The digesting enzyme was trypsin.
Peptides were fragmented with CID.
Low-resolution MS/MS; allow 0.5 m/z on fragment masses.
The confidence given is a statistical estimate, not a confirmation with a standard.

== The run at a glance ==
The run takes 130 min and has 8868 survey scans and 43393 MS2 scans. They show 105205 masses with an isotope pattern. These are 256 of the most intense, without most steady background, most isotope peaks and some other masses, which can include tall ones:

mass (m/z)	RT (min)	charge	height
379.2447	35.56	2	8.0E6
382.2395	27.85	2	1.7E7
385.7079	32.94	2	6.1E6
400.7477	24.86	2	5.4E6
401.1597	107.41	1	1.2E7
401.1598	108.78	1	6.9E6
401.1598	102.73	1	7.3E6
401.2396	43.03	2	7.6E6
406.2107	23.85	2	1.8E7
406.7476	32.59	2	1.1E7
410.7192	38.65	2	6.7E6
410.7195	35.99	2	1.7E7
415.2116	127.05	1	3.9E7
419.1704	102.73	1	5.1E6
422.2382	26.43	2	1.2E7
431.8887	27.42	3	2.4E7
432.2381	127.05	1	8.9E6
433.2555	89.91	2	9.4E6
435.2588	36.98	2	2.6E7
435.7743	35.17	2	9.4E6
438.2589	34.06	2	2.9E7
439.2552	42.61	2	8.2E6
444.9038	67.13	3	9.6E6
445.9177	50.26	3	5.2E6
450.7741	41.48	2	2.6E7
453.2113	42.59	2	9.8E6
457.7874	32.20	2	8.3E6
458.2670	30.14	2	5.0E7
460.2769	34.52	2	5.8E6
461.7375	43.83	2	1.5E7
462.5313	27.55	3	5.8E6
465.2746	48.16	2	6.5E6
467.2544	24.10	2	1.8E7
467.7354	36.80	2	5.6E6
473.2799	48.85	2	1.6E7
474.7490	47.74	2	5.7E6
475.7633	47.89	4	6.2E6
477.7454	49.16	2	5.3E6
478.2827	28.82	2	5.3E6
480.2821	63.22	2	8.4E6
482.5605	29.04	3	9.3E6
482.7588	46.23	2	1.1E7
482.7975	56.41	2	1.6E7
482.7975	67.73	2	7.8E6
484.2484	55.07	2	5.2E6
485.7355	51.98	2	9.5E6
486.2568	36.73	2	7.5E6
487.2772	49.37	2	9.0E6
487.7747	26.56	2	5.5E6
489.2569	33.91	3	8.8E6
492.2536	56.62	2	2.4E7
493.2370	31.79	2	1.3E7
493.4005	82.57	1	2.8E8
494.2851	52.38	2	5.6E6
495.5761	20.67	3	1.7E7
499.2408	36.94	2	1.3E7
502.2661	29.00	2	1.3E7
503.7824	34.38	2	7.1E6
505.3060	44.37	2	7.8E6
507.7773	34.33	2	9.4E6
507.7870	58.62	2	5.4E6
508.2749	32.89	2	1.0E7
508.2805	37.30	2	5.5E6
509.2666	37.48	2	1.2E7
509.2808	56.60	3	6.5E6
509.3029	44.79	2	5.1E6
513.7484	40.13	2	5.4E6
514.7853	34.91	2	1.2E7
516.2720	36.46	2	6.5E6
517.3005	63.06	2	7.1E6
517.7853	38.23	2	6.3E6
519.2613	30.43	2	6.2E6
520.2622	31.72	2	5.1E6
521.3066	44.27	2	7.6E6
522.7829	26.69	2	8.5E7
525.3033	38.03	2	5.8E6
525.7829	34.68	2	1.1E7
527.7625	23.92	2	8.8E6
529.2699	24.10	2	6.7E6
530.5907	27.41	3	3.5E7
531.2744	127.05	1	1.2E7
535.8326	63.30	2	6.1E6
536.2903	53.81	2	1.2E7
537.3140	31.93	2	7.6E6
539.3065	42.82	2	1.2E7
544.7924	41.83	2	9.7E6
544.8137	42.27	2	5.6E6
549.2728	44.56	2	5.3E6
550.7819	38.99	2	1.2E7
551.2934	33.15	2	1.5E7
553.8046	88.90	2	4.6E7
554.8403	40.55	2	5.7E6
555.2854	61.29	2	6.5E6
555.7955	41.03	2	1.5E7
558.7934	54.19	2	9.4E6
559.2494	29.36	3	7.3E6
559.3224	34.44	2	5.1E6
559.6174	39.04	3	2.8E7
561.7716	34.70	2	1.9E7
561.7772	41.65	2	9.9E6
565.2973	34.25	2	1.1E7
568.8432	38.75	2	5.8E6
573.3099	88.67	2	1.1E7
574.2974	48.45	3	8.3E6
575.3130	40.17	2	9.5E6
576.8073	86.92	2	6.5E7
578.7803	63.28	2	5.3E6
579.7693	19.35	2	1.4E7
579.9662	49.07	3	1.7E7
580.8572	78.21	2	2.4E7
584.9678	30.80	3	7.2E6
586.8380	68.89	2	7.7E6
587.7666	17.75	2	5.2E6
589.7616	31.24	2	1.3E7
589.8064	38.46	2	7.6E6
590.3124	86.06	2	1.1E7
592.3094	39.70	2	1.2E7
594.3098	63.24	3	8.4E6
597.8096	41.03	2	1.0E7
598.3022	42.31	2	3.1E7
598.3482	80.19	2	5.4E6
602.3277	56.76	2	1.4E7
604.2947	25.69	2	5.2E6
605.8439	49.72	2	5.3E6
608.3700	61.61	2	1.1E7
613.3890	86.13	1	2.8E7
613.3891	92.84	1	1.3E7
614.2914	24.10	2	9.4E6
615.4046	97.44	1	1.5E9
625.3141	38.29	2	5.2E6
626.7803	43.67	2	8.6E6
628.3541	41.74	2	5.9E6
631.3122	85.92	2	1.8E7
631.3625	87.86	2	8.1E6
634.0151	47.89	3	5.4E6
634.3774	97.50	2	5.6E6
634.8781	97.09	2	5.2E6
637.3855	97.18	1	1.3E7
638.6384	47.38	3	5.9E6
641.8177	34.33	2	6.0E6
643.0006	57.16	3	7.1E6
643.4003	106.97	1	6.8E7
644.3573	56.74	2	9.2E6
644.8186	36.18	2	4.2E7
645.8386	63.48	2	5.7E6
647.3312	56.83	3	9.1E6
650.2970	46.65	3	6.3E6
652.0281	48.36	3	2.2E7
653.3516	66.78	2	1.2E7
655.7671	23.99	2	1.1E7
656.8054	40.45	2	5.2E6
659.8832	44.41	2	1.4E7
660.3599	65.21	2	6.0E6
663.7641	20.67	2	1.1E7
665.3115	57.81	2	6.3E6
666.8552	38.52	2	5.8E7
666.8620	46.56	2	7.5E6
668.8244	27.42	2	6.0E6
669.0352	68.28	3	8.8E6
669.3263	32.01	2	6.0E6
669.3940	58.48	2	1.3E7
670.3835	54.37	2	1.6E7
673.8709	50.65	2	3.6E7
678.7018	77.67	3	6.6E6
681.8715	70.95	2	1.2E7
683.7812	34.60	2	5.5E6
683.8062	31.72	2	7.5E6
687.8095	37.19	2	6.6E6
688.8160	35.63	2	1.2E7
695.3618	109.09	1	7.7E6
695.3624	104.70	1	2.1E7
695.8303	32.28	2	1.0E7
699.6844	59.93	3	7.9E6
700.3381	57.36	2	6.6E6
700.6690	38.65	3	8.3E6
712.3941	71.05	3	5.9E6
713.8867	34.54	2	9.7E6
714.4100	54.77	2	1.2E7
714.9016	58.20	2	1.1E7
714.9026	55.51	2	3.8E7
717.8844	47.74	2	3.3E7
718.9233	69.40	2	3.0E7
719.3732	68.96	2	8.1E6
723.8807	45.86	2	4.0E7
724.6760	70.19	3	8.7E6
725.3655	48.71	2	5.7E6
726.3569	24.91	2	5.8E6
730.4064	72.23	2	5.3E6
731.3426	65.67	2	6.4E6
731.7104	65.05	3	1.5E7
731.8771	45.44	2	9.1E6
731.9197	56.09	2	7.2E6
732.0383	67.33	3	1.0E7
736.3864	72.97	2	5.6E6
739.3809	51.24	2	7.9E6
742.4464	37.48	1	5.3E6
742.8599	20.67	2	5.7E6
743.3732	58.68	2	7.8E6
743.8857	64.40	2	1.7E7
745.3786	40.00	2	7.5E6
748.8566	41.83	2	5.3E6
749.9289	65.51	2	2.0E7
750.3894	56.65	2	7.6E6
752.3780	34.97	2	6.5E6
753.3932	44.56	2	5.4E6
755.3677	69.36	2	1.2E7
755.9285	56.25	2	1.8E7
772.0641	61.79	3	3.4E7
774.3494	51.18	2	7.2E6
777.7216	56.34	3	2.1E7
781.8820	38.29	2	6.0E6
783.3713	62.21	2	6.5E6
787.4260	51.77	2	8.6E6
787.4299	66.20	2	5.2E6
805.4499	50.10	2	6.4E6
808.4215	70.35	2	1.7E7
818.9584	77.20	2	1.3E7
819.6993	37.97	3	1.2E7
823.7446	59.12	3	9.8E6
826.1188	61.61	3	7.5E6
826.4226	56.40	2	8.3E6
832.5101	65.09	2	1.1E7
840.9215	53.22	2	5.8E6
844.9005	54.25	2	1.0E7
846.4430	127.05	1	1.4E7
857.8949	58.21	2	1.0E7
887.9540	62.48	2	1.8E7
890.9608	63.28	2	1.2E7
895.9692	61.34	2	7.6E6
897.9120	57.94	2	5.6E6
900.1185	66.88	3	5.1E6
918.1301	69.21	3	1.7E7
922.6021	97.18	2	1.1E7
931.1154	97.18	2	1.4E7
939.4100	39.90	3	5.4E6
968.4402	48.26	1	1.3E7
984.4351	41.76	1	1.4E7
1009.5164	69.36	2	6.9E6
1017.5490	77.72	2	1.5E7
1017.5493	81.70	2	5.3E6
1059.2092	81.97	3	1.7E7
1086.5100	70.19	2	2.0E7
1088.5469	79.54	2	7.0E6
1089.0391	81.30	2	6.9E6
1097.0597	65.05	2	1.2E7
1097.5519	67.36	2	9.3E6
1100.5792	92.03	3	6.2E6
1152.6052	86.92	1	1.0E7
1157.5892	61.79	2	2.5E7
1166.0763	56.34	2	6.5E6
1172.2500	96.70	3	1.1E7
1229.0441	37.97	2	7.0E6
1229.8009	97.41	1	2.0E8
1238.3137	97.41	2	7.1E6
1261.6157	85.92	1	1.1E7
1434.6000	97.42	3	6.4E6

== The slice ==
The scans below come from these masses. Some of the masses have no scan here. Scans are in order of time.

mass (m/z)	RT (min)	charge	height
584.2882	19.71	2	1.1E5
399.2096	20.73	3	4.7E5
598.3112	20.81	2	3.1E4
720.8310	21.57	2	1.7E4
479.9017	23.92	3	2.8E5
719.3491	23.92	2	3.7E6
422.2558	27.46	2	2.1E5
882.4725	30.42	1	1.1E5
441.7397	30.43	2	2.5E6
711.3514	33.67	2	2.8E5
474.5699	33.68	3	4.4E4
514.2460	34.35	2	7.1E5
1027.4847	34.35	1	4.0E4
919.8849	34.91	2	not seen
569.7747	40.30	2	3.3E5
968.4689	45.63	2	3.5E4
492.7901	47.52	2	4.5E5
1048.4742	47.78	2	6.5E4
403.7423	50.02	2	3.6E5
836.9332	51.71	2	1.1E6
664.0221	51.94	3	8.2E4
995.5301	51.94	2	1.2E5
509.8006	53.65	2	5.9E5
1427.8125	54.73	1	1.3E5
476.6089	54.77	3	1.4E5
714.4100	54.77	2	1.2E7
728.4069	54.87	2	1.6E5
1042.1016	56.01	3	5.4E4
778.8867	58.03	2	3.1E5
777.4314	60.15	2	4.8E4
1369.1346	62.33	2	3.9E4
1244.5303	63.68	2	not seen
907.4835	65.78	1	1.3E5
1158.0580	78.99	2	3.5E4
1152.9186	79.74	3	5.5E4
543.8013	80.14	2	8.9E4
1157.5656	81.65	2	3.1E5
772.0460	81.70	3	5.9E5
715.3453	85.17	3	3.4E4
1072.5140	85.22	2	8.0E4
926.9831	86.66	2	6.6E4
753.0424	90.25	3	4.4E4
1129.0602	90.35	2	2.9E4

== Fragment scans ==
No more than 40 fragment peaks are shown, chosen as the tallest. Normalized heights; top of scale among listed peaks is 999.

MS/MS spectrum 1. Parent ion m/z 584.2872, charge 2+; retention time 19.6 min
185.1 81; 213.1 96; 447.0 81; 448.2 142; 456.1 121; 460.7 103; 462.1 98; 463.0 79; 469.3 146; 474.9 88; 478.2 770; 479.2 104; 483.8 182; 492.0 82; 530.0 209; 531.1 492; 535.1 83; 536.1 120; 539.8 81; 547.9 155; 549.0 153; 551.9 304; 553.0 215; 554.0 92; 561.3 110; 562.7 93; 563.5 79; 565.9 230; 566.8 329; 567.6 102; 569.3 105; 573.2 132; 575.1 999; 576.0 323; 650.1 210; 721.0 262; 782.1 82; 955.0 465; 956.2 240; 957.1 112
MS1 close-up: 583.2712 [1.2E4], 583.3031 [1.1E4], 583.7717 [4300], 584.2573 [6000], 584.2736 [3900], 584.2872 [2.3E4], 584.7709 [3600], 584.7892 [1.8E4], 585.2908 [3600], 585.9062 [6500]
Best candidate: LVSM[Oxidation]ATTSADR
Confidence in the match: near certain
Annotation: 185.1 -> a2 | 213.1 -> b2 | 447.0 -> b4 | 448.2 -> y4 | 478.2 -> y9(2+) | 575.1 -> precursor-H2O(2+) | 650.1 -> y6 | 721.0 -> y7 | 955.0 -> y9 | 956.2 -> y9 M+1

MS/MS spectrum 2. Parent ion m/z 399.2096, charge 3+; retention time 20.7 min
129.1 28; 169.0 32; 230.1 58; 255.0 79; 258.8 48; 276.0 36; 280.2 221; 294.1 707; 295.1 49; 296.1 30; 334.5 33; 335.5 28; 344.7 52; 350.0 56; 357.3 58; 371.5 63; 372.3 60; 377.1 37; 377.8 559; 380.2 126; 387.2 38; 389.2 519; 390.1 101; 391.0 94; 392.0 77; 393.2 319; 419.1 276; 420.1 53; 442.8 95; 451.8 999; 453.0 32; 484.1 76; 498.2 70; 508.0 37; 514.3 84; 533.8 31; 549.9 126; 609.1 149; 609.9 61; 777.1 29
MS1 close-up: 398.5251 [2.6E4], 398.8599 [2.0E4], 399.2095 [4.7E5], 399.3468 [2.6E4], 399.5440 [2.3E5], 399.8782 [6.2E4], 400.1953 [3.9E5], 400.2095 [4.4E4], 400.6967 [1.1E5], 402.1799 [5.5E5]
Best candidate: PAIHPATVDM[Oxidation]K
Confidence in the match: near certain
Annotation: 129.1 -> y1-H2O | 169.0 -> b2 | 258.8 -> b5(2+) | 276.0 -> y2-H2O | 294.1 -> y2 or b6(2+) | 344.7 -> b7(2+) | 380.2 -> y7-H2O(2+) | 389.2 -> y7(2+) | 393.2 -> precursor-H2O(3+) | 419.1 -> b4 | 420.1 -> b4 M+1 | 442.8 -> b9-H2O(2+) | 451.8 -> b9(2+) | 498.2 -> b5-H2O | 508.0 -> y4 | 514.3 -> y9(2+) | 549.9 -> y10(2+) | 609.1 -> y5 | 609.9 -> y5 M+1

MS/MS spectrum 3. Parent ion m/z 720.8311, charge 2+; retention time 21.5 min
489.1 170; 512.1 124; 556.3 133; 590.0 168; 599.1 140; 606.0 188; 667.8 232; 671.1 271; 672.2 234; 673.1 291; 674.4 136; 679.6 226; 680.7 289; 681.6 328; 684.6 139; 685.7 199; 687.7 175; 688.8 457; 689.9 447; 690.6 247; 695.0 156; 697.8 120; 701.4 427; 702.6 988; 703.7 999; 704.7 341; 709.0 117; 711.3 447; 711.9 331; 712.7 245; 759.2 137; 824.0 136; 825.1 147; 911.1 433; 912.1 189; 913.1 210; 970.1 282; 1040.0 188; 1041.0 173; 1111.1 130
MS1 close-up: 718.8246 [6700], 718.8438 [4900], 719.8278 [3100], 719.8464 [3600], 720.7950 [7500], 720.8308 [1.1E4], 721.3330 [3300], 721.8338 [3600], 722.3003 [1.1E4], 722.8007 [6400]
Best candidate: ETVAESSM[Oxidation]TGGVEK
Confidence in the match: near certain
Annotation: 489.1 -> y5 | 512.1 -> b5-H2O | 556.3 -> y11(2+) | 590.0 -> y6 | 599.1 -> b6-H2O | 711.9 -> precursor-H2O(2+) | 824.0 -> y8 | 911.1 -> y9 | 912.1 -> y9 M+1 | 1111.1 -> y11

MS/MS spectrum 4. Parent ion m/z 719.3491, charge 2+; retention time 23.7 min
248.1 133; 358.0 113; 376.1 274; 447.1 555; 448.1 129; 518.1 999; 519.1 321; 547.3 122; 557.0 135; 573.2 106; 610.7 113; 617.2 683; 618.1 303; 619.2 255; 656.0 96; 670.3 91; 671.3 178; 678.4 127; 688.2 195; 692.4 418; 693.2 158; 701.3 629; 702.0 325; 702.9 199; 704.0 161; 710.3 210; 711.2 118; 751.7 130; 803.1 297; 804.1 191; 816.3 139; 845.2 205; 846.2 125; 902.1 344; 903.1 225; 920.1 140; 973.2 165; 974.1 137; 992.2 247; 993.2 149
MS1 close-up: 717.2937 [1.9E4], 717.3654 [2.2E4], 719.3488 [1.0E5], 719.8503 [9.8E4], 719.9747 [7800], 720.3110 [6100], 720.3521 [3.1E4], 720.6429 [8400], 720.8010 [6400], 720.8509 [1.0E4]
Best candidate: EAGTTM[Oxidation]DVVAAQTK
Confidence in the match: very likely
Annotation: 248.1 -> y2 | 358.0 -> y3-H2O | 376.1 -> y3 | 447.1 -> y4 | 448.1 -> y4 M+1 | 518.1 -> y5 | 519.1 -> y5 M+1 | 617.2 -> y6 | 618.1 -> y6 M+1 | 710.3 -> precursor-H2O(2+) | 803.1 -> b8-H2O | 804.1 -> b8-H2O M+1 | 920.1 -> b9

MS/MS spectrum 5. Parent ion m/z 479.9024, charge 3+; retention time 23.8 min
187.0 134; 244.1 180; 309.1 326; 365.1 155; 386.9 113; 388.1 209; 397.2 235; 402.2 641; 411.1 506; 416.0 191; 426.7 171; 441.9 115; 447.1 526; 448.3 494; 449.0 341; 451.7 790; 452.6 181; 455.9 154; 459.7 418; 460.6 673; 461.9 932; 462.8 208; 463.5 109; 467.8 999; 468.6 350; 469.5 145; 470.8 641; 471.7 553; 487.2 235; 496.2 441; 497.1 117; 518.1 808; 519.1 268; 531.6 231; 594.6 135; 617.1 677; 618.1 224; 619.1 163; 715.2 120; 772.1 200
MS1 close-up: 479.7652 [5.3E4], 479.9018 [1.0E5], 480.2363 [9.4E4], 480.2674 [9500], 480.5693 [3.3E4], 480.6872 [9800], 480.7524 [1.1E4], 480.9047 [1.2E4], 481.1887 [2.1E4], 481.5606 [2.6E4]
The same neutral mass as scan 4, at another charge and at about the same time. Recurring here: scan 4's y4, y5 and y6.
Best candidate: EAGTTM[Oxidation]DVVAAQTK
Confidence in the match: very likely
Annotation: 309.1 -> y6(2+) | 402.2 -> b8-H2O(2+) | 411.1 -> b8(2+) | 416.0 -> y8(2+) | 447.1 -> y4 | 451.7 -> b9-H2O(2+) | 460.6 -> b9(2+) | 487.2 -> b10-H2O(2+) | 496.2 -> b10(2+) | 518.1 -> y5 | 519.1 -> y5 M+1 | 617.1 -> y6 | 618.1 -> y6 M+1

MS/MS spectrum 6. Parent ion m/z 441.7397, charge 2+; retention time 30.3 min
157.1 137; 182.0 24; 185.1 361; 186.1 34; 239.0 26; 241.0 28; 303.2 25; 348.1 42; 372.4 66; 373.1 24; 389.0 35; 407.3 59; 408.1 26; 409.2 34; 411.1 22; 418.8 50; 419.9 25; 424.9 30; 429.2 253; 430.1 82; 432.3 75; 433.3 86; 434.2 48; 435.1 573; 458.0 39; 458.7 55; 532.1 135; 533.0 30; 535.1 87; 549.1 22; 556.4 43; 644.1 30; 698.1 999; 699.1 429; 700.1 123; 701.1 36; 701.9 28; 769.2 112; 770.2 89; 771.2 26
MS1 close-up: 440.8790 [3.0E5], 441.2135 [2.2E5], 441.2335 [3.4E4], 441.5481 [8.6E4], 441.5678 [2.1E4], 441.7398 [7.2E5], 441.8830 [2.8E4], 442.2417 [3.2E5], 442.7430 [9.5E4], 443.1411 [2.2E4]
Best candidate: IAYKPAGY
Confidence in the match: near certain
Annotation: 157.1 -> a2 | 182.0 -> y1 | 185.1 -> b2 | 239.0 -> y2 | 348.1 -> b3 | 458.0 -> b4-H2O | 535.1 -> y5 | 644.1 -> b6 | 698.1 -> y6 | 699.1 -> y6 M+1 | 769.2 -> y7

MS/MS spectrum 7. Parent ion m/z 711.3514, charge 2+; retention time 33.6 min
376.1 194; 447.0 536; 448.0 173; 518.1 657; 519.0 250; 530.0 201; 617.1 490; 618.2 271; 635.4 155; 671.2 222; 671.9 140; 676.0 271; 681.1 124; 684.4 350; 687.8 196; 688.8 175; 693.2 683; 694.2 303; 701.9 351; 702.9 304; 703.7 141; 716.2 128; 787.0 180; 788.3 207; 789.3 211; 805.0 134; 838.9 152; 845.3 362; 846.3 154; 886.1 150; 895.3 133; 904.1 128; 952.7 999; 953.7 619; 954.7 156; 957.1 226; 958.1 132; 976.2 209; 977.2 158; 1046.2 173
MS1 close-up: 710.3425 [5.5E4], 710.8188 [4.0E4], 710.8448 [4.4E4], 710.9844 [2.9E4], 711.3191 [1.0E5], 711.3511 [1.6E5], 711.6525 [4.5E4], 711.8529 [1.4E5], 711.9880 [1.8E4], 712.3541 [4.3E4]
Compared with scan 4, this peptide measures about 16.00 Da lighter. The peaks in common include that scan's y3, y4, y5 and y6. Moved by the same mass: that scan's b9 to 904.1.
Best candidate: EAGTTMDVVAAQTK
Confidence in the match: very likely
Annotation: 376.1 -> y3 | 447.0 -> y4 | 448.0 -> y4 M+1 | 518.1 -> y5 | 519.0 -> y5 M+1 | 617.1 -> y6 | 701.9 -> precursor-H2O(2+) | 716.2 -> y7 | 787.0 -> b8-H2O | 805.0 -> b8 | 904.1 -> b9 | 1046.2 -> b11

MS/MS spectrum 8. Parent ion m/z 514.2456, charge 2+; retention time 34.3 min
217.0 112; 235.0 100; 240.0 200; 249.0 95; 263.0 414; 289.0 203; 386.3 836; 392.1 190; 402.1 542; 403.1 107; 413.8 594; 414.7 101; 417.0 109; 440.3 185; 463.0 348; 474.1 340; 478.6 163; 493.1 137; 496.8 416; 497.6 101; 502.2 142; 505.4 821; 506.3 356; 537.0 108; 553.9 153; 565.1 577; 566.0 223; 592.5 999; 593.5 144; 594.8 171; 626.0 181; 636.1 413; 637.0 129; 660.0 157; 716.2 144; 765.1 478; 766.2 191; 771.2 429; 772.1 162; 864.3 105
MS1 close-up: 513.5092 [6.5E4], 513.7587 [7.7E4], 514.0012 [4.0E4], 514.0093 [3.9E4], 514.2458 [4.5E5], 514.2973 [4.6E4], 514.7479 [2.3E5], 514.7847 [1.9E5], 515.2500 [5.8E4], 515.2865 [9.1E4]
Best candidate: FDEAYINR
Confidence in the match: near certain
Annotation: 235.0 -> a2 | 263.0 -> b2 | 289.0 -> y2 | 392.1 -> b3 | 402.1 -> y3 | 403.1 -> y3 M+1 | 463.0 -> b4 | 505.4 -> precursor-H2O(2+) | 565.1 -> y4 | 566.0 -> y4 M+1 | 626.0 -> b5 | 636.1 -> y5 | 637.0 -> y5 M+1 | 765.1 -> y6 | 766.2 -> y6 M+1

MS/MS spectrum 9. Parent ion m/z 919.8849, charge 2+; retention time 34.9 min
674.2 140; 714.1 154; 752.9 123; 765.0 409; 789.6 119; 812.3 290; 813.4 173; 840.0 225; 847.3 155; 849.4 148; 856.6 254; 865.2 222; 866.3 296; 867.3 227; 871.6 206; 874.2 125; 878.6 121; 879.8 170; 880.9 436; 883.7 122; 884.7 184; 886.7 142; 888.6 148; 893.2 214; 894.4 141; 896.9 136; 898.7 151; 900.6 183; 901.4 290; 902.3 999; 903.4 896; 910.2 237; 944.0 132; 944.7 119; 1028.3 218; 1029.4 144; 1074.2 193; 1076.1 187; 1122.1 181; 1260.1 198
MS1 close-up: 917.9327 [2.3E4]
Best candidate: LM[Oxidation]AAAAEEGDVGESEEQS
Confidence in the match: toss-up
Annotation: 674.2 -> b7 | 765.0 -> y7 | 1074.2 -> b11 | 1260.1 -> b13

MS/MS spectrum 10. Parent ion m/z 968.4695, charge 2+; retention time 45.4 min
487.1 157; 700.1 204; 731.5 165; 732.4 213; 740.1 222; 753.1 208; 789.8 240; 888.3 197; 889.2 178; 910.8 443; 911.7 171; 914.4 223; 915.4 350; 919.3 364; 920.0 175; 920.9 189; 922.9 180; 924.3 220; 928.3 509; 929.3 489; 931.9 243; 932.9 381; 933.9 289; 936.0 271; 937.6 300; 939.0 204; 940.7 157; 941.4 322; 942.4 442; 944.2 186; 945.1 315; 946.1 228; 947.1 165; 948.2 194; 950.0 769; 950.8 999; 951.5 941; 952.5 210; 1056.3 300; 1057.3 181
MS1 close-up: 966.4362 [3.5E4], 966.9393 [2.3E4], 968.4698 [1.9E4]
Best candidate: DGSGDFTTVGEAVAAAPDKK
Confidence in the match: very likely
Annotation: 487.1 -> y4 | 753.1 -> y15(2+) | 1056.3 -> y11 | 1057.3 -> y11 M+1

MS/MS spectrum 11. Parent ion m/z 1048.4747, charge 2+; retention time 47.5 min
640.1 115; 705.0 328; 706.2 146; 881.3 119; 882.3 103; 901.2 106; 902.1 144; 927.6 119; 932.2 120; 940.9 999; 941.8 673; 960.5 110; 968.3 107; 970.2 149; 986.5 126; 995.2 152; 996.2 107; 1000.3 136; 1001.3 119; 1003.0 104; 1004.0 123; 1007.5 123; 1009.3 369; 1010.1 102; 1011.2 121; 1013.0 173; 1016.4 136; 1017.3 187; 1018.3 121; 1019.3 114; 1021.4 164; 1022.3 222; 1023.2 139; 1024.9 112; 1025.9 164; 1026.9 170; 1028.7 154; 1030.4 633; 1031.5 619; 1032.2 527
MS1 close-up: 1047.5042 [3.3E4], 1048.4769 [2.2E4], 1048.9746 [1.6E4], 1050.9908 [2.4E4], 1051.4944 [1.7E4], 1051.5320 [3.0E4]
Best candidate: NTPDSYM[Oxidation]LQQFDNPANPK
Confidence in the match: toss-up
Annotation: 940.9 -> y16(2+) | 1030.4 -> y9

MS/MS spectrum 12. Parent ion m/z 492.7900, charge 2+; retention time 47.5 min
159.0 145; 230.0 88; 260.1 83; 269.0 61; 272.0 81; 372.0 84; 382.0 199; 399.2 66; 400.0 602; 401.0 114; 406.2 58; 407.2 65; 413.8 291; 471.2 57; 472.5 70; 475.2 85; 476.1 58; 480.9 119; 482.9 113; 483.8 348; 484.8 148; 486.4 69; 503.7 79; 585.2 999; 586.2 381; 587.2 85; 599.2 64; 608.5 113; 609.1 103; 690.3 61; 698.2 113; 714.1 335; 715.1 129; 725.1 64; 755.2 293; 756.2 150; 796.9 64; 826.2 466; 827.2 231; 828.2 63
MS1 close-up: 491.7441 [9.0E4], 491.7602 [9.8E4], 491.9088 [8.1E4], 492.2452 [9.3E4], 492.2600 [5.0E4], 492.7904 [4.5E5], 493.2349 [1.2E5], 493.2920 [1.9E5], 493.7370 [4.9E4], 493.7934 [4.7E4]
Best candidate: SAAGLPIDLK
Confidence in the match: very likely
Annotation: 159.0 -> b2 | 230.0 -> b3 | 260.1 -> y2 | 269.0 -> b4-H2O | 372.0 -> a5 | 382.0 -> b5-H2O | 400.0 -> b5 | 401.0 -> b5 M+1 | 413.8 -> y8(2+) | 471.2 -> y4-NH3 | 483.8 -> precursor-H2O(2+) | 585.2 -> y5 | 586.2 -> y5 M+1 | 698.2 -> y6 | 725.1 -> b8 | 755.2 -> y7 | 756.2 -> y7 M+1 | 826.2 -> y8 | 827.2 -> y8 M+1

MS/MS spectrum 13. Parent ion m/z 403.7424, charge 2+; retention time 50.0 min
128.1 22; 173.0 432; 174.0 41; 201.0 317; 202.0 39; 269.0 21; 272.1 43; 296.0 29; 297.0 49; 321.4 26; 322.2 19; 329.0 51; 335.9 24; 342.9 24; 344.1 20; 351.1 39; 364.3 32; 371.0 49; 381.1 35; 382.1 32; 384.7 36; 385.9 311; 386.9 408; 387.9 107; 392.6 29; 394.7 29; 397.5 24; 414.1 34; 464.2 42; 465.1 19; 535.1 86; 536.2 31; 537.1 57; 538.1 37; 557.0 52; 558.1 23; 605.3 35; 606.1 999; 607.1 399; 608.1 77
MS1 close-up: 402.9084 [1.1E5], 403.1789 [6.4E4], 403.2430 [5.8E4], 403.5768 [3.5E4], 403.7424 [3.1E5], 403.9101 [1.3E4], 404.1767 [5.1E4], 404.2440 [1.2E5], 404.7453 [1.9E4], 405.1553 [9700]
Best candidate: SIAALFGK
Confidence in the match: very likely
Annotation: 173.0 -> a2 | 201.0 -> b2 | 272.1 -> b3 | 351.1 -> y3 | 464.2 -> y4 | 535.1 -> y5 | 536.2 -> y5 M+1 | 606.1 -> y6 | 607.1 -> y6 M+1

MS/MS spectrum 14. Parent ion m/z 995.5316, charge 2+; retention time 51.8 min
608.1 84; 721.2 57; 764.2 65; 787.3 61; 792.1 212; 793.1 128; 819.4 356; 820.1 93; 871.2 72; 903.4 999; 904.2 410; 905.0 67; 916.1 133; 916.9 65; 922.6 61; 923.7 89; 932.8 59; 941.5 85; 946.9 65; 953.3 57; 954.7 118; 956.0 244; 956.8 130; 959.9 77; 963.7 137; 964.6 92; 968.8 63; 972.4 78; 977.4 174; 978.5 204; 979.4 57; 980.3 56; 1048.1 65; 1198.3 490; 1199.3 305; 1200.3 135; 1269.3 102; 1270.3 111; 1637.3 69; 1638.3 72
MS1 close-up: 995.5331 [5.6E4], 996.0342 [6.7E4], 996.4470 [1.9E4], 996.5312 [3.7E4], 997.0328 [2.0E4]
Best candidate: ALPAPAEAAPETPAAAETALK
Confidence in the match: very likely
Annotation: 721.2 -> b8 | 764.2 -> a9 | 792.1 -> b9 | 793.1 -> b9 M+1 | 819.4 -> y17(2+) | 903.4 -> y19(2+) | 959.9 -> y20(2+) | 972.4 -> y10 | 1198.3 -> y12 | 1199.3 -> y12 M+1 | 1269.3 -> y13

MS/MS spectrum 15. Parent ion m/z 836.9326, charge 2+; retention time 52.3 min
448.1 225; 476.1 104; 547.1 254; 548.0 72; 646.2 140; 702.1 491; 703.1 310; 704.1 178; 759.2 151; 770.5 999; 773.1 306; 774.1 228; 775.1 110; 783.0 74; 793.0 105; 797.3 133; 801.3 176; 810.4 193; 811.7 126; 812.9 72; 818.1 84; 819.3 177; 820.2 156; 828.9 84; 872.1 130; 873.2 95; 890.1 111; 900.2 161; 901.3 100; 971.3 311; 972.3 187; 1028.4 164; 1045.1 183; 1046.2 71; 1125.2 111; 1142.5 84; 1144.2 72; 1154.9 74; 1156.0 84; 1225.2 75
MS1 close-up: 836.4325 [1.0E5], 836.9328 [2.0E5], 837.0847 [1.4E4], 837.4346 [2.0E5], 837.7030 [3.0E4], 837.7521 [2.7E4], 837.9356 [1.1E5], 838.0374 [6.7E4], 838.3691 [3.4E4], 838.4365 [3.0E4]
Best candidate: VAVVDSTEVAPEPFGR
Confidence in the match: toss-up
Annotation: 476.1 -> y4 | 702.1 -> y6 | 773.1 -> y7 | 783.0 -> b8-H2O | 801.3 -> b8 | 872.1 -> y8 | 900.2 -> b9 | 901.3 -> b9 M+1 | 971.3 -> b10 | 972.3 -> b10 M+1

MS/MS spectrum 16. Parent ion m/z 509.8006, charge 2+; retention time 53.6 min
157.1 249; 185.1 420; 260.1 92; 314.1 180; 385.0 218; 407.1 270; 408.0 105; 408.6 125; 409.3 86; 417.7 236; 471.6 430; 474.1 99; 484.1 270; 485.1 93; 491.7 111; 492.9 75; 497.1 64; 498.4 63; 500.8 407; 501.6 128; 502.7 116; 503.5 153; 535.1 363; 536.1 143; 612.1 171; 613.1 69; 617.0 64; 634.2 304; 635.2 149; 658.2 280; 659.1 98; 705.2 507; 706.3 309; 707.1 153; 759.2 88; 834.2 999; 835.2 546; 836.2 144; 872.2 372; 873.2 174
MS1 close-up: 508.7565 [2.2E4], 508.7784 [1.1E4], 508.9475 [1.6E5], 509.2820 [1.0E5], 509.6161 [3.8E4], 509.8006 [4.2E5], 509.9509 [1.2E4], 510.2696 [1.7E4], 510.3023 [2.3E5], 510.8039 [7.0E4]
Best candidate: ALEAVQFLK
Confidence in the match: near certain
Annotation: 185.1 -> b2 | 260.1 -> y2 | 314.1 -> b3 | 385.0 -> b4 | 407.1 -> y3 | 408.0 -> y3 M+1 | 408.6 -> y7-H2O(2+) | 417.7 -> y7(2+) | 474.1 -> y8(2+) | 484.1 -> b5 | 485.1 -> b5 M+1 | 500.8 -> precursor-H2O(2+) | 535.1 -> y4 | 536.1 -> y4 M+1 | 612.1 -> b6 | 613.1 -> b6 M+1 | 634.2 -> y5 | 635.2 -> y5 M+1 | 705.2 -> y6 | 759.2 -> b7 | 834.2 -> y7 | 835.2 -> y7 M+1 | 872.2 -> b8 | 873.2 -> b8 M+1

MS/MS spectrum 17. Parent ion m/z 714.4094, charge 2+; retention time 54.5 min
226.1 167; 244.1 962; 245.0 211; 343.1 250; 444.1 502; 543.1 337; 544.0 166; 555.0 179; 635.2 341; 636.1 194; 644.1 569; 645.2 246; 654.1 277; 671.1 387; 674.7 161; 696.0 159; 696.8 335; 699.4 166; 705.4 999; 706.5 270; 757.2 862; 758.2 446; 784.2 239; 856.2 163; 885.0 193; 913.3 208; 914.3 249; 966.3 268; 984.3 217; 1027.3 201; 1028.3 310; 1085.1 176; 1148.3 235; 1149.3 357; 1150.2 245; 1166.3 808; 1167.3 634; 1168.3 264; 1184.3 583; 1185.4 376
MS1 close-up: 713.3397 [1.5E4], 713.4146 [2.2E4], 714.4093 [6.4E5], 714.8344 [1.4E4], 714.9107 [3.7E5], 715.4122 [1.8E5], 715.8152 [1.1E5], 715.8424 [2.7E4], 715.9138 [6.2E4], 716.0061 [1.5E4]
Best candidate: ASLENGVLTVTVPK
Confidence in the match: near certain
Annotation: 226.1 -> y2-H2O | 244.1 -> y2 or a3 | 343.1 -> y3 | 444.1 -> y4 | 543.1 -> y5 | 555.0 -> b6-NH3 | 635.2 -> y12(2+) | 644.1 -> y6 | 645.2 -> y6 M+1 | 654.1 -> b7-NH3 | 671.1 -> b7 | 705.4 -> precursor-H2O(2+) | 757.2 -> y7 | 758.2 -> y7 M+1 | 784.2 -> b8 | 856.2 -> y8 | 885.0 -> b9 | 913.3 -> y9 | 966.3 -> b10-H2O | 984.3 -> b10 | 1027.3 -> y10 | 1184.3 -> b12 | 1185.4 -> b12 M+1

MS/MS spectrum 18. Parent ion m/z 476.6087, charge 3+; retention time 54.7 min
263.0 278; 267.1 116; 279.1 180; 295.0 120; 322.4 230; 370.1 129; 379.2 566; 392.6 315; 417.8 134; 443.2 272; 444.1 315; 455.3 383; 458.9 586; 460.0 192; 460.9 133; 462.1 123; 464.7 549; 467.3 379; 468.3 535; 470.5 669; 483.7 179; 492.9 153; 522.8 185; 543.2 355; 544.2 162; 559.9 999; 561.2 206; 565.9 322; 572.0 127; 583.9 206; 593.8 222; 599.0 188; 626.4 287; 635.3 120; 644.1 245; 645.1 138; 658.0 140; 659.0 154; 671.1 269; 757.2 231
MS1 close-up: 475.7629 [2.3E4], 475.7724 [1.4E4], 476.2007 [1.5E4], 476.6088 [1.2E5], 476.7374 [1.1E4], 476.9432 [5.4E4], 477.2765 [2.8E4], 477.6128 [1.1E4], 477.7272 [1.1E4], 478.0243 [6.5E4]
Same neutral mass as scan 17, in a different charge state and at about the same time. The peaks in common include that scan's b7, y4, y5, y6, y7 and y12(2+).
Best candidate: ASLENGVLTVTVPK
Confidence in the match: very likely
Annotation: 379.2 -> y7(2+) | 392.6 -> b8(2+) | 443.2 -> b9(2+) | 444.1 -> y4 | 470.5 -> precursor-H2O(3+) | 483.7 -> b10-H2O(2+) | 492.9 -> b10(2+) | 543.2 -> y5 | 544.2 -> y5 M+1 | 583.9 -> b12-H2O(2+) | 635.3 -> y12(2+) | 644.1 -> y6 | 671.1 -> b7 | 757.2 -> y7

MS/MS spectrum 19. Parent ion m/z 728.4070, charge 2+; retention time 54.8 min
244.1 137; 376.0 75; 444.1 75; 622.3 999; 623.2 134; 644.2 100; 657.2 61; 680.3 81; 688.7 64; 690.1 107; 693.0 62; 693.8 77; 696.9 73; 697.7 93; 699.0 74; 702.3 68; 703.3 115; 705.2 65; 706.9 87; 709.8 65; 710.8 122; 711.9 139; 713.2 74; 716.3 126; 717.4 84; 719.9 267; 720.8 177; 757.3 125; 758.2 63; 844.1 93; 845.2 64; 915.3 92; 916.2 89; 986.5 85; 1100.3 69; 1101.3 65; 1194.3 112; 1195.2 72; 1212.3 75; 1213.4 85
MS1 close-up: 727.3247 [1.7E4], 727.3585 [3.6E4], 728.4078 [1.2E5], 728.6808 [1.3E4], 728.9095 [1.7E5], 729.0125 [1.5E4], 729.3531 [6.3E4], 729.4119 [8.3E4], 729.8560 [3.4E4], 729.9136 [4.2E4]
Best candidate: [Formyl]-ASLENGVLTVTVPK
Confidence in the match: long shot
Annotation: 244.1 -> y2 | 444.1 -> y4 | 644.2 -> y6 | 757.3 -> y7 | 758.2 -> y7 M+1 | 1194.3 -> b12-H2O | 1195.2 -> b12-H2O M+1 | 1212.3 -> b12

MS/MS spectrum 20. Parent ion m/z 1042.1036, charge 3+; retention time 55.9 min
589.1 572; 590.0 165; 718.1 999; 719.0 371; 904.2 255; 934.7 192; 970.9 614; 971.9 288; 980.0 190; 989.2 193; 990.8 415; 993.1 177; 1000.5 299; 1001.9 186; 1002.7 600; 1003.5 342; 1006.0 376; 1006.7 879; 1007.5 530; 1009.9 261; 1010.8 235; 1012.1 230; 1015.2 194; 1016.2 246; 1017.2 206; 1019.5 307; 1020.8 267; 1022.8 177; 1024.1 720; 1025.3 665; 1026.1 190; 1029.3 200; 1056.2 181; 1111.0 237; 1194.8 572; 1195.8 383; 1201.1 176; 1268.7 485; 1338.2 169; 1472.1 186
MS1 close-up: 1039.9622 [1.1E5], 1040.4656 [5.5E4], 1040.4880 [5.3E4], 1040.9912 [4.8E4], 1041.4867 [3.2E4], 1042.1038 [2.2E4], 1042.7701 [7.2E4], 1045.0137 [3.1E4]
Best candidate: M[Oxidation]LEM[Oxidation]DQEYEGNVEATGEDFSVEPTDTR
Confidence in the match: toss-up
Annotation: 589.1 -> y5 | 590.0 -> y5 M+1 | 718.1 -> y6 | 719.0 -> y6 M+1 | 904.2 -> y8 | 970.9 -> b17-H2O(2+) | 980.0 -> b17(2+) | 1111.0 -> b19(2+) | 1194.8 -> b21-H2O(2+) | 1201.1 -> b9 | 1268.7 -> b22(2+)

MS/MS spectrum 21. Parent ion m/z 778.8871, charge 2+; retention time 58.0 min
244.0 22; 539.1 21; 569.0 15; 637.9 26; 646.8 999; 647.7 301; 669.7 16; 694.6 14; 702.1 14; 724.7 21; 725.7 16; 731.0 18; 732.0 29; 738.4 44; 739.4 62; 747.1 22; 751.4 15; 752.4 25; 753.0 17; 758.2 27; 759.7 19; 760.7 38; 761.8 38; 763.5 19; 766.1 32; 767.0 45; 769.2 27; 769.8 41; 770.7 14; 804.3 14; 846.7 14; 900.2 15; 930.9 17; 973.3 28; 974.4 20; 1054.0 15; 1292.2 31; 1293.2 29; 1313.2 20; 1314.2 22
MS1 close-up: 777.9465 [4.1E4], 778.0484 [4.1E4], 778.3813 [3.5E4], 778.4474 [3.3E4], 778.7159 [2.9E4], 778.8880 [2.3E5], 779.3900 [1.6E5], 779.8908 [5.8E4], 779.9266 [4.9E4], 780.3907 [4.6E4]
Best candidate: TYPSGFM[Oxidation]DVVSIPK
Confidence in the match: toss-up
Annotation: 244.0 -> y2 | 646.8 -> y12(2+) | 1292.2 -> y12 | 1293.2 -> y12 M+1 | 1313.2 -> b12

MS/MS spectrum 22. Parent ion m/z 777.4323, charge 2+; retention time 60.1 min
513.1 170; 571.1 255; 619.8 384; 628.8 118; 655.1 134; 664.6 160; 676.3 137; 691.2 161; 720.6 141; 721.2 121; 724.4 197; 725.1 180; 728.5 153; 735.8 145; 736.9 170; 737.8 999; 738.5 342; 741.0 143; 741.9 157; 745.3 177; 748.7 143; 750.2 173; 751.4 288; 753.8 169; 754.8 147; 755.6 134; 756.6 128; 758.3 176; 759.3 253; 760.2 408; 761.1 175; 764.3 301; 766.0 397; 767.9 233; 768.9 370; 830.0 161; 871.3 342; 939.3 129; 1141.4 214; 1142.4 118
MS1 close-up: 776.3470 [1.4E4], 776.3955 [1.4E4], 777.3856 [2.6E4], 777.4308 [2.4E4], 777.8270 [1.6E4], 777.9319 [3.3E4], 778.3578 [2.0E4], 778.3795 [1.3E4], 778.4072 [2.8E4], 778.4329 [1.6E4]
Best candidate: LIADPTLGIDEQIR
Confidence in the match: toss-up
Annotation: 571.1 -> y10(2+) | 628.8 -> y11(2+) | 724.4 -> b7 | 1141.4 -> y10 | 1142.4 -> y10 M+1

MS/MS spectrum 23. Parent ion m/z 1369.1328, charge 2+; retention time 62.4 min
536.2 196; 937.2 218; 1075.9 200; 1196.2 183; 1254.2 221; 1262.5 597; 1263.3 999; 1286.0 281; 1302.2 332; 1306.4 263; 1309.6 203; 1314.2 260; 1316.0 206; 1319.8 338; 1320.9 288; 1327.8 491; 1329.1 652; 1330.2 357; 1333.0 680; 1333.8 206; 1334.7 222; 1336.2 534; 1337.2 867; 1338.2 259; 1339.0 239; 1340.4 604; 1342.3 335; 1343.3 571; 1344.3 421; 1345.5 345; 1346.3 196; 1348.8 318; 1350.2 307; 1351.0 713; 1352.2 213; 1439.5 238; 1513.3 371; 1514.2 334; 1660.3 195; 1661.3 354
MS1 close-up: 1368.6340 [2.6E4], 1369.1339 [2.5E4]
Best candidate: none found

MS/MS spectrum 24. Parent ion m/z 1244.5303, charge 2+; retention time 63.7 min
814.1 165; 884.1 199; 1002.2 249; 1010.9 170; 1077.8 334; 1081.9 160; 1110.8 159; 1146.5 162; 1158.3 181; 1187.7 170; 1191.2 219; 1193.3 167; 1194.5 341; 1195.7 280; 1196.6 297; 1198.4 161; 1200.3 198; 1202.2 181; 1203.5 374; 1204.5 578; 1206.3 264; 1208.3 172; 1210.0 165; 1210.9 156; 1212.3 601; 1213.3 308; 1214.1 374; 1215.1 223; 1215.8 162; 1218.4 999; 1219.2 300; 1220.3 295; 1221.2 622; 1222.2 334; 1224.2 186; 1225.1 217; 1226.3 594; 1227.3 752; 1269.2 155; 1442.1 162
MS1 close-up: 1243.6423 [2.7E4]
Best candidate: EGPDEEDQEAEEQDEIEEIVR
Confidence in the match: toss-up
Annotation: no assignments

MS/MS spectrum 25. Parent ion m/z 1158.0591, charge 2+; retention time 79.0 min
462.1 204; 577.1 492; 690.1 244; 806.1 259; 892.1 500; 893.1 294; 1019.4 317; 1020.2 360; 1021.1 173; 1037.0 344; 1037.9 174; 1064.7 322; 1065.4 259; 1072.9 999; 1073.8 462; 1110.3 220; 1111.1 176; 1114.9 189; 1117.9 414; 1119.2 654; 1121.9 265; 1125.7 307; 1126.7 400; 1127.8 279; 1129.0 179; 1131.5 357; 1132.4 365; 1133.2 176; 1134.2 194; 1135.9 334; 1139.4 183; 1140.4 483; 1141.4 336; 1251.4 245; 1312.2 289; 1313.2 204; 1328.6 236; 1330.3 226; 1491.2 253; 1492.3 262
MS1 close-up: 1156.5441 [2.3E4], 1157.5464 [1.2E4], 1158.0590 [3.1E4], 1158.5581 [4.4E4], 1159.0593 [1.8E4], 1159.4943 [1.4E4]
Best candidate: ELFGTYLDQDLQSDLN[Deamidated]SSLR
Confidence in the match: likely
Annotation: 462.1 -> y4 | 577.1 -> y5 | 690.1 -> y6 | 806.1 -> b7-H2O | 892.1 -> y8 | 893.1 -> y8 M+1 | 1020.2 -> y9 | 1021.1 -> y9 M+1 | 1037.0 -> y18(2+) | 1492.3 -> b13-H2O

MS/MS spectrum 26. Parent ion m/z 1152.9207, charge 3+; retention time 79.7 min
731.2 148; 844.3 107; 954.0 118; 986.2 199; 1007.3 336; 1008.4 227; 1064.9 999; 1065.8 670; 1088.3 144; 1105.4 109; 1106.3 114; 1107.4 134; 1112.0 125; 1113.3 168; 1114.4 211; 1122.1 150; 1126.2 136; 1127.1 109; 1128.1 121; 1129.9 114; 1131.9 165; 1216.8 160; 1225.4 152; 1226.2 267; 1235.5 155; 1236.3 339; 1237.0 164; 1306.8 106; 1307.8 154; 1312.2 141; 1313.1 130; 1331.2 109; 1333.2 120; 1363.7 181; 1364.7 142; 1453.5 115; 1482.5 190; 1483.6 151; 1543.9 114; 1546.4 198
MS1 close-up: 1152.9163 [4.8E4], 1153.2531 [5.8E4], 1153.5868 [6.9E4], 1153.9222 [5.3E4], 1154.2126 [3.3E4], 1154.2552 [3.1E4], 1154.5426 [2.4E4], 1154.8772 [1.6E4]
Best candidate: M[Oxidation]FAGAGGALGHPPPDSPTLDTSEQVYISSLALLK
Confidence in the match: very likely
Annotation: 731.2 -> y7 | 844.3 -> y8 | 986.2 -> b11 | 1007.3 -> y9 | 1008.4 -> y9 M+1 | 1106.3 -> y10 | 1112.0 -> b23(2+) | 1225.4 -> b25(2+) | 1236.3 -> y23(2+) | 1306.8 -> b26(2+) | 1333.2 -> y25(2+) | 1363.7 -> y12 or b27(2+) | 1453.5 -> y28(2+) | 1482.5 -> y29(2+) | 1546.4 -> y31(2+)

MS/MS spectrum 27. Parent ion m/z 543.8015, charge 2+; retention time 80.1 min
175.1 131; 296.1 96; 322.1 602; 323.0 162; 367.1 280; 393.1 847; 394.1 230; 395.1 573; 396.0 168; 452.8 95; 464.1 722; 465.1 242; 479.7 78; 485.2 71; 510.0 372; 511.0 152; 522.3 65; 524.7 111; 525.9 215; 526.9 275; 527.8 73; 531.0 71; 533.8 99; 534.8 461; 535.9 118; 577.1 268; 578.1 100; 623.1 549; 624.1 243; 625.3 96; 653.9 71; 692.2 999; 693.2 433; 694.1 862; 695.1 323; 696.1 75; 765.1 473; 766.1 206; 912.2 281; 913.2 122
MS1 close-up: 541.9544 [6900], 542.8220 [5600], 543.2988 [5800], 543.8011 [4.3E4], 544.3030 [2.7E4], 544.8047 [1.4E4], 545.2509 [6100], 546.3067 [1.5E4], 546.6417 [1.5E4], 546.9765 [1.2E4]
Best candidate: [Gln->pyro-Glu]-QALVDLAAFR
Confidence in the match: near certain
Annotation: 175.1 -> y1 | 296.1 -> b3 | 322.1 -> y2 | 367.1 -> a4 | 393.1 -> y3 | 394.1 -> y3 M+1 | 395.1 -> b4 | 452.8 -> y8(2+) | 464.1 -> y4 | 465.1 -> y4 M+1 | 510.0 -> b5 | 511.0 -> b5 M+1 | 534.8 -> precursor-H2O(2+) | 577.1 -> y5 | 578.1 -> y5 M+1 | 623.1 -> b6 | 624.1 -> b6 M+1 | 692.2 -> y6 | 693.2 -> y6 M+1 | 694.1 -> b7 | 695.1 -> b7 M+1 | 765.1 -> b8 | 766.1 -> b8 M+1 | 912.2 -> b9 | 913.2 -> b9 M+1

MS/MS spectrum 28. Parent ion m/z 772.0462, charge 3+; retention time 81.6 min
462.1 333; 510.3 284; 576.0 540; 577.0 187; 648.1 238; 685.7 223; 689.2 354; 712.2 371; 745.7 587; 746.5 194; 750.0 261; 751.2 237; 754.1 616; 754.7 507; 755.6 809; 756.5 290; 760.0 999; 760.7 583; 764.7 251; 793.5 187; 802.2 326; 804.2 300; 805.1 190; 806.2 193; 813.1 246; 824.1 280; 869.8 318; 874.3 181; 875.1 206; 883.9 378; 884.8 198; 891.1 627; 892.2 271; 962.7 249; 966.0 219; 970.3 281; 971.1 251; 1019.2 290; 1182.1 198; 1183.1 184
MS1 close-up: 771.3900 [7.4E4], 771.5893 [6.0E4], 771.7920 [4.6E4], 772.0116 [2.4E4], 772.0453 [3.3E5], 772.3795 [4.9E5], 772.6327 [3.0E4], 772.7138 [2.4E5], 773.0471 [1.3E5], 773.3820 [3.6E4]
Best candidate: ELFGTYLDQDLQSDLNSSLR
Confidence in the match: near certain
Annotation: 462.1 -> y4 | 510.3 -> y9(2+) | 576.0 -> y5 | 577.0 -> y5 M+1 | 648.1 -> b11(2+) | 689.2 -> y6 | 712.2 -> b12(2+) | 745.7 -> y13(2+) | 755.6 -> b13(2+) | 802.2 -> y14(2+) | 804.2 -> y7 | 805.1 -> y7 M+1 | 806.2 -> b7-H2O | 813.1 -> b14(2+) | 824.1 -> b7 | 869.8 -> b15(2+) | 883.9 -> y15(2+) | 891.1 -> y8 | 892.2 -> y8 M+1 | 962.7 -> y17(2+) | 970.3 -> b17(2+) | 1019.2 -> y9

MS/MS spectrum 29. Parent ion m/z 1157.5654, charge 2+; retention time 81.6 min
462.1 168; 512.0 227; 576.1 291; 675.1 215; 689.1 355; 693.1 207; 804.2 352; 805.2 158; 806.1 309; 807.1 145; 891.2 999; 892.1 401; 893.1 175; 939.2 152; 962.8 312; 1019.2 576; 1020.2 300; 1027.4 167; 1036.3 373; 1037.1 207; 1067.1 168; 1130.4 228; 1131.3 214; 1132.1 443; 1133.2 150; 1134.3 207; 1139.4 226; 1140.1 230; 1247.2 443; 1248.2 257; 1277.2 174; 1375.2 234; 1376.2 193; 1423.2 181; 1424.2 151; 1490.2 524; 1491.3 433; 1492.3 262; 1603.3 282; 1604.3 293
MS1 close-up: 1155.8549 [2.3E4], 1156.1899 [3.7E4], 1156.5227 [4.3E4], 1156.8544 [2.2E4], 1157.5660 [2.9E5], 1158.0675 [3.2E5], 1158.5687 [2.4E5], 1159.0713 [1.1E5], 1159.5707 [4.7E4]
The same neutral mass as scan 28, at another charge and at about the same time. Shared peaks include scan 28's y4, y5, y6, y7, y8, y9 and y17(2+).
Best candidate: ELFGTYLDQDLQSDLNSSLR
Confidence in the match: near certain
Annotation: 462.1 -> y4 | 576.1 -> y5 | 689.1 -> y6 | 693.1 -> b6-H2O | 804.2 -> y7 | 805.2 -> y7 M+1 | 806.1 -> b7-H2O | 807.1 -> b7-H2O M+1 | 891.2 -> y8 | 892.1 -> y8 M+1 | 939.2 -> b8 | 962.8 -> y17(2+) | 1019.2 -> y9 | 1020.2 -> y9 M+1 | 1027.4 -> y18-H2O(2+) | 1036.3 -> y18(2+) | 1067.1 -> b9 | 1132.1 -> y10 | 1133.2 -> y10 M+1 | 1247.2 -> y11 | 1248.2 -> y11 M+1 | 1277.2 -> b11-H2O | 1375.2 -> y12 | 1376.2 -> y12 M+1 | 1423.2 -> b12 | 1424.2 -> b12 M+1 | 1490.2 -> y13 | 1491.3 -> y13 M+1 | 1603.3 -> y14 | 1604.3 -> y14 M+1

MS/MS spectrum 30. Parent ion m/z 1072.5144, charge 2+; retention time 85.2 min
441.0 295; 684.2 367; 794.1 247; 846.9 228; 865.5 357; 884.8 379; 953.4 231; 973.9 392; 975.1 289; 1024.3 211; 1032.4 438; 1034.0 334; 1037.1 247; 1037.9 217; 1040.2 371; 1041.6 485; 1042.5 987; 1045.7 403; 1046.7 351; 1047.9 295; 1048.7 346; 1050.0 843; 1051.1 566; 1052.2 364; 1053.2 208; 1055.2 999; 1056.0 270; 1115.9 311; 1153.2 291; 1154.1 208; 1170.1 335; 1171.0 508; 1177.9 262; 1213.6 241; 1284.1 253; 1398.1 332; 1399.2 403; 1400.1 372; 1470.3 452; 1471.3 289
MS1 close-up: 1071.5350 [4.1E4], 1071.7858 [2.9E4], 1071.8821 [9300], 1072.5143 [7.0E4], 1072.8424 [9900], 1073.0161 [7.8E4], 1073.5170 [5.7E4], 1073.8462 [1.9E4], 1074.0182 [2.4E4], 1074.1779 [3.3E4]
Best candidate: VFEVSLADLQNDEDQFFK
Confidence in the match: very likely
Annotation: 441.0 -> y3 | 684.2 -> y5 | 884.8 -> y15(2+) | 1024.3 -> y8-H2O | 1042.5 -> y8 | 1153.2 -> y9-NH3 | 1154.1 -> y9-NH3 M+1 | 1170.1 -> y9

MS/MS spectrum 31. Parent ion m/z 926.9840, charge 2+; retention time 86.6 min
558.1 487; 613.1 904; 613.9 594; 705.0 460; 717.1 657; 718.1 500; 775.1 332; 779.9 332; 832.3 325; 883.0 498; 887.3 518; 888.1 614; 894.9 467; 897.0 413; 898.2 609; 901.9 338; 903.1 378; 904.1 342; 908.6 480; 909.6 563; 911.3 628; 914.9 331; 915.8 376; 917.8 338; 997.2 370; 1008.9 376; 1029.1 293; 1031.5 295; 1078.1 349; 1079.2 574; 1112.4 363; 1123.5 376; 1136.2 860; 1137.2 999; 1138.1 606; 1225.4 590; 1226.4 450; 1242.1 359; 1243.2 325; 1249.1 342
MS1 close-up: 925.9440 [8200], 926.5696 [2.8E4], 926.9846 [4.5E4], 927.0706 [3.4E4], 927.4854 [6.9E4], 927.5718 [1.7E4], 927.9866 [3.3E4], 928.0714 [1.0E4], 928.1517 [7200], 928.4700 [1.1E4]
Best candidate: VDYLLLGGGM[Oxidation]IFTFYK
Confidence in the match: very likely
Annotation: 558.1 -> y4 | 705.0 -> y5 | 717.1 -> b6 | 888.1 -> b9 | 917.8 -> precursor-H2O(2+) | 1079.2 -> y9 | 1136.2 -> y10 | 1249.1 -> y11

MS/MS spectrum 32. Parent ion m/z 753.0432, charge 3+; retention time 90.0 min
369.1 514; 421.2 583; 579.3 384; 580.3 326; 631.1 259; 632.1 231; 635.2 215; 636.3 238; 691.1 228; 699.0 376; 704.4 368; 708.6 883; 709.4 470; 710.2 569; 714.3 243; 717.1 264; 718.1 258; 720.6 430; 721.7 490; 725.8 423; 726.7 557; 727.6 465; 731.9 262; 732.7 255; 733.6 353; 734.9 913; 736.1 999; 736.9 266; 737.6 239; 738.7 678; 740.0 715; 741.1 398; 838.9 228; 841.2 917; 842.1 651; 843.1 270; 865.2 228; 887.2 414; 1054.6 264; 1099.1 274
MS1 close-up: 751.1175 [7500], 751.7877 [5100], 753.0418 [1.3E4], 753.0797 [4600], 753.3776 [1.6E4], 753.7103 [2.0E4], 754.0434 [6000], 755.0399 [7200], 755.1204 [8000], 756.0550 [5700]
Best candidate: ESPGGPWQFIGLM[Oxidation]PLFDPPR
Confidence in the match: very likely
Annotation: 369.1 -> y3 | 421.2 -> y7(2+) | 631.1 -> y5 | 635.2 -> b12(2+) | 636.3 -> y11(2+) | 708.6 -> b13(2+) | 710.2 -> y12(2+) | 838.9 -> b8 | 841.2 -> y7 | 887.2 -> b16(2+) | 1099.1 -> b10

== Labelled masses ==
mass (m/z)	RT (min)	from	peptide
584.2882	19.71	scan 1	LVSM[Oxidation]ATTSADR
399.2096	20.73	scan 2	PAIHPATVDM[Oxidation]K
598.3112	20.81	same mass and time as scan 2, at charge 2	PAIHPATVDM[Oxidation]K
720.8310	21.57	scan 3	ETVAESSM[Oxidation]TGGVEK
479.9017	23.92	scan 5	EAGTTM[Oxidation]DVVAAQTK
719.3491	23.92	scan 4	EAGTTM[Oxidation]DVVAAQTK
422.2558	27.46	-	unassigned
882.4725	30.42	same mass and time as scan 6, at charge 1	IAYKPAGY
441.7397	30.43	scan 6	IAYKPAGY
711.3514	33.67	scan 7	EAGTTMDVVAAQTK
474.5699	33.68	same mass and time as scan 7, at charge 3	EAGTTMDVVAAQTK
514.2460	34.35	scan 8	FDEAYINR
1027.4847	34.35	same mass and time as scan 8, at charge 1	FDEAYINR
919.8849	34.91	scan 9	LM[Oxidation]AAAAEEGDVGESEEQS (uncertain)
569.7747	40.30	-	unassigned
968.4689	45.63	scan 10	DGSGDFTTVGEAVAAAPDKK
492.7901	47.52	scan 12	SAAGLPIDLK
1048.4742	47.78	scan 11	NTPDSYM[Oxidation]LQQFDNPANPK (uncertain)
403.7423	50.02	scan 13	SIAALFGK
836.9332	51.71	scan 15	VAVVDSTEVAPEPFGR (uncertain)
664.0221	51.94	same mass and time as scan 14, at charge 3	ALPAPAEAAPETPAAAETALK
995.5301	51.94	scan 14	ALPAPAEAAPETPAAAETALK
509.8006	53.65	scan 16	ALEAVQFLK
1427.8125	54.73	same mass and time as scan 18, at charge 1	ASLENGVLTVTVPK
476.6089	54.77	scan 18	ASLENGVLTVTVPK
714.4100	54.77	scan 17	ASLENGVLTVTVPK
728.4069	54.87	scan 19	[Formyl]-ASLENGVLTVTVPK (only a guess)
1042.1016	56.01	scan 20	M[Oxidation]LEM[Oxidation]DQEYEGNVEATGEDFSVEPTDTR (uncertain)
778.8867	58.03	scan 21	TYPSGFM[Oxidation]DVVSIPK (uncertain)
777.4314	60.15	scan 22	LIADPTLGIDEQIR (only a guess)
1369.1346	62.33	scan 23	unassigned
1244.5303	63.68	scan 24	EGPDEEDQEAEEQDEIEEIVR (uncertain)
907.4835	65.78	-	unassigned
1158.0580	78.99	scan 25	ELFGTYLDQDLQSDLN[Deamidated]SSLR (uncertain)
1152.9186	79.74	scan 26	M[Oxidation]FAGAGGALGHPPPDSPTLDTSEQVYISSLALLK
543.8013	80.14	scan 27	[Gln->pyro-Glu]-QALVDLAAFR
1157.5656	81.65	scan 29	ELFGTYLDQDLQSDLNSSLR
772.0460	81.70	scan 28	ELFGTYLDQDLQSDLNSSLR
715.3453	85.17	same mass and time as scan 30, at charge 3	VFEVSLADLQNDEDQFFK
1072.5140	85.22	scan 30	VFEVSLADLQNDEDQFFK
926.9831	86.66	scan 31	VDYLLLGGGM[Oxidation]IFTFYK
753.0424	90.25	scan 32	ESPGGPWQFIGLM[Oxidation]PLFDPPR
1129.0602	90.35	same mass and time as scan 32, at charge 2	ESPGGPWQFIGLM[Oxidation]PLFDPPR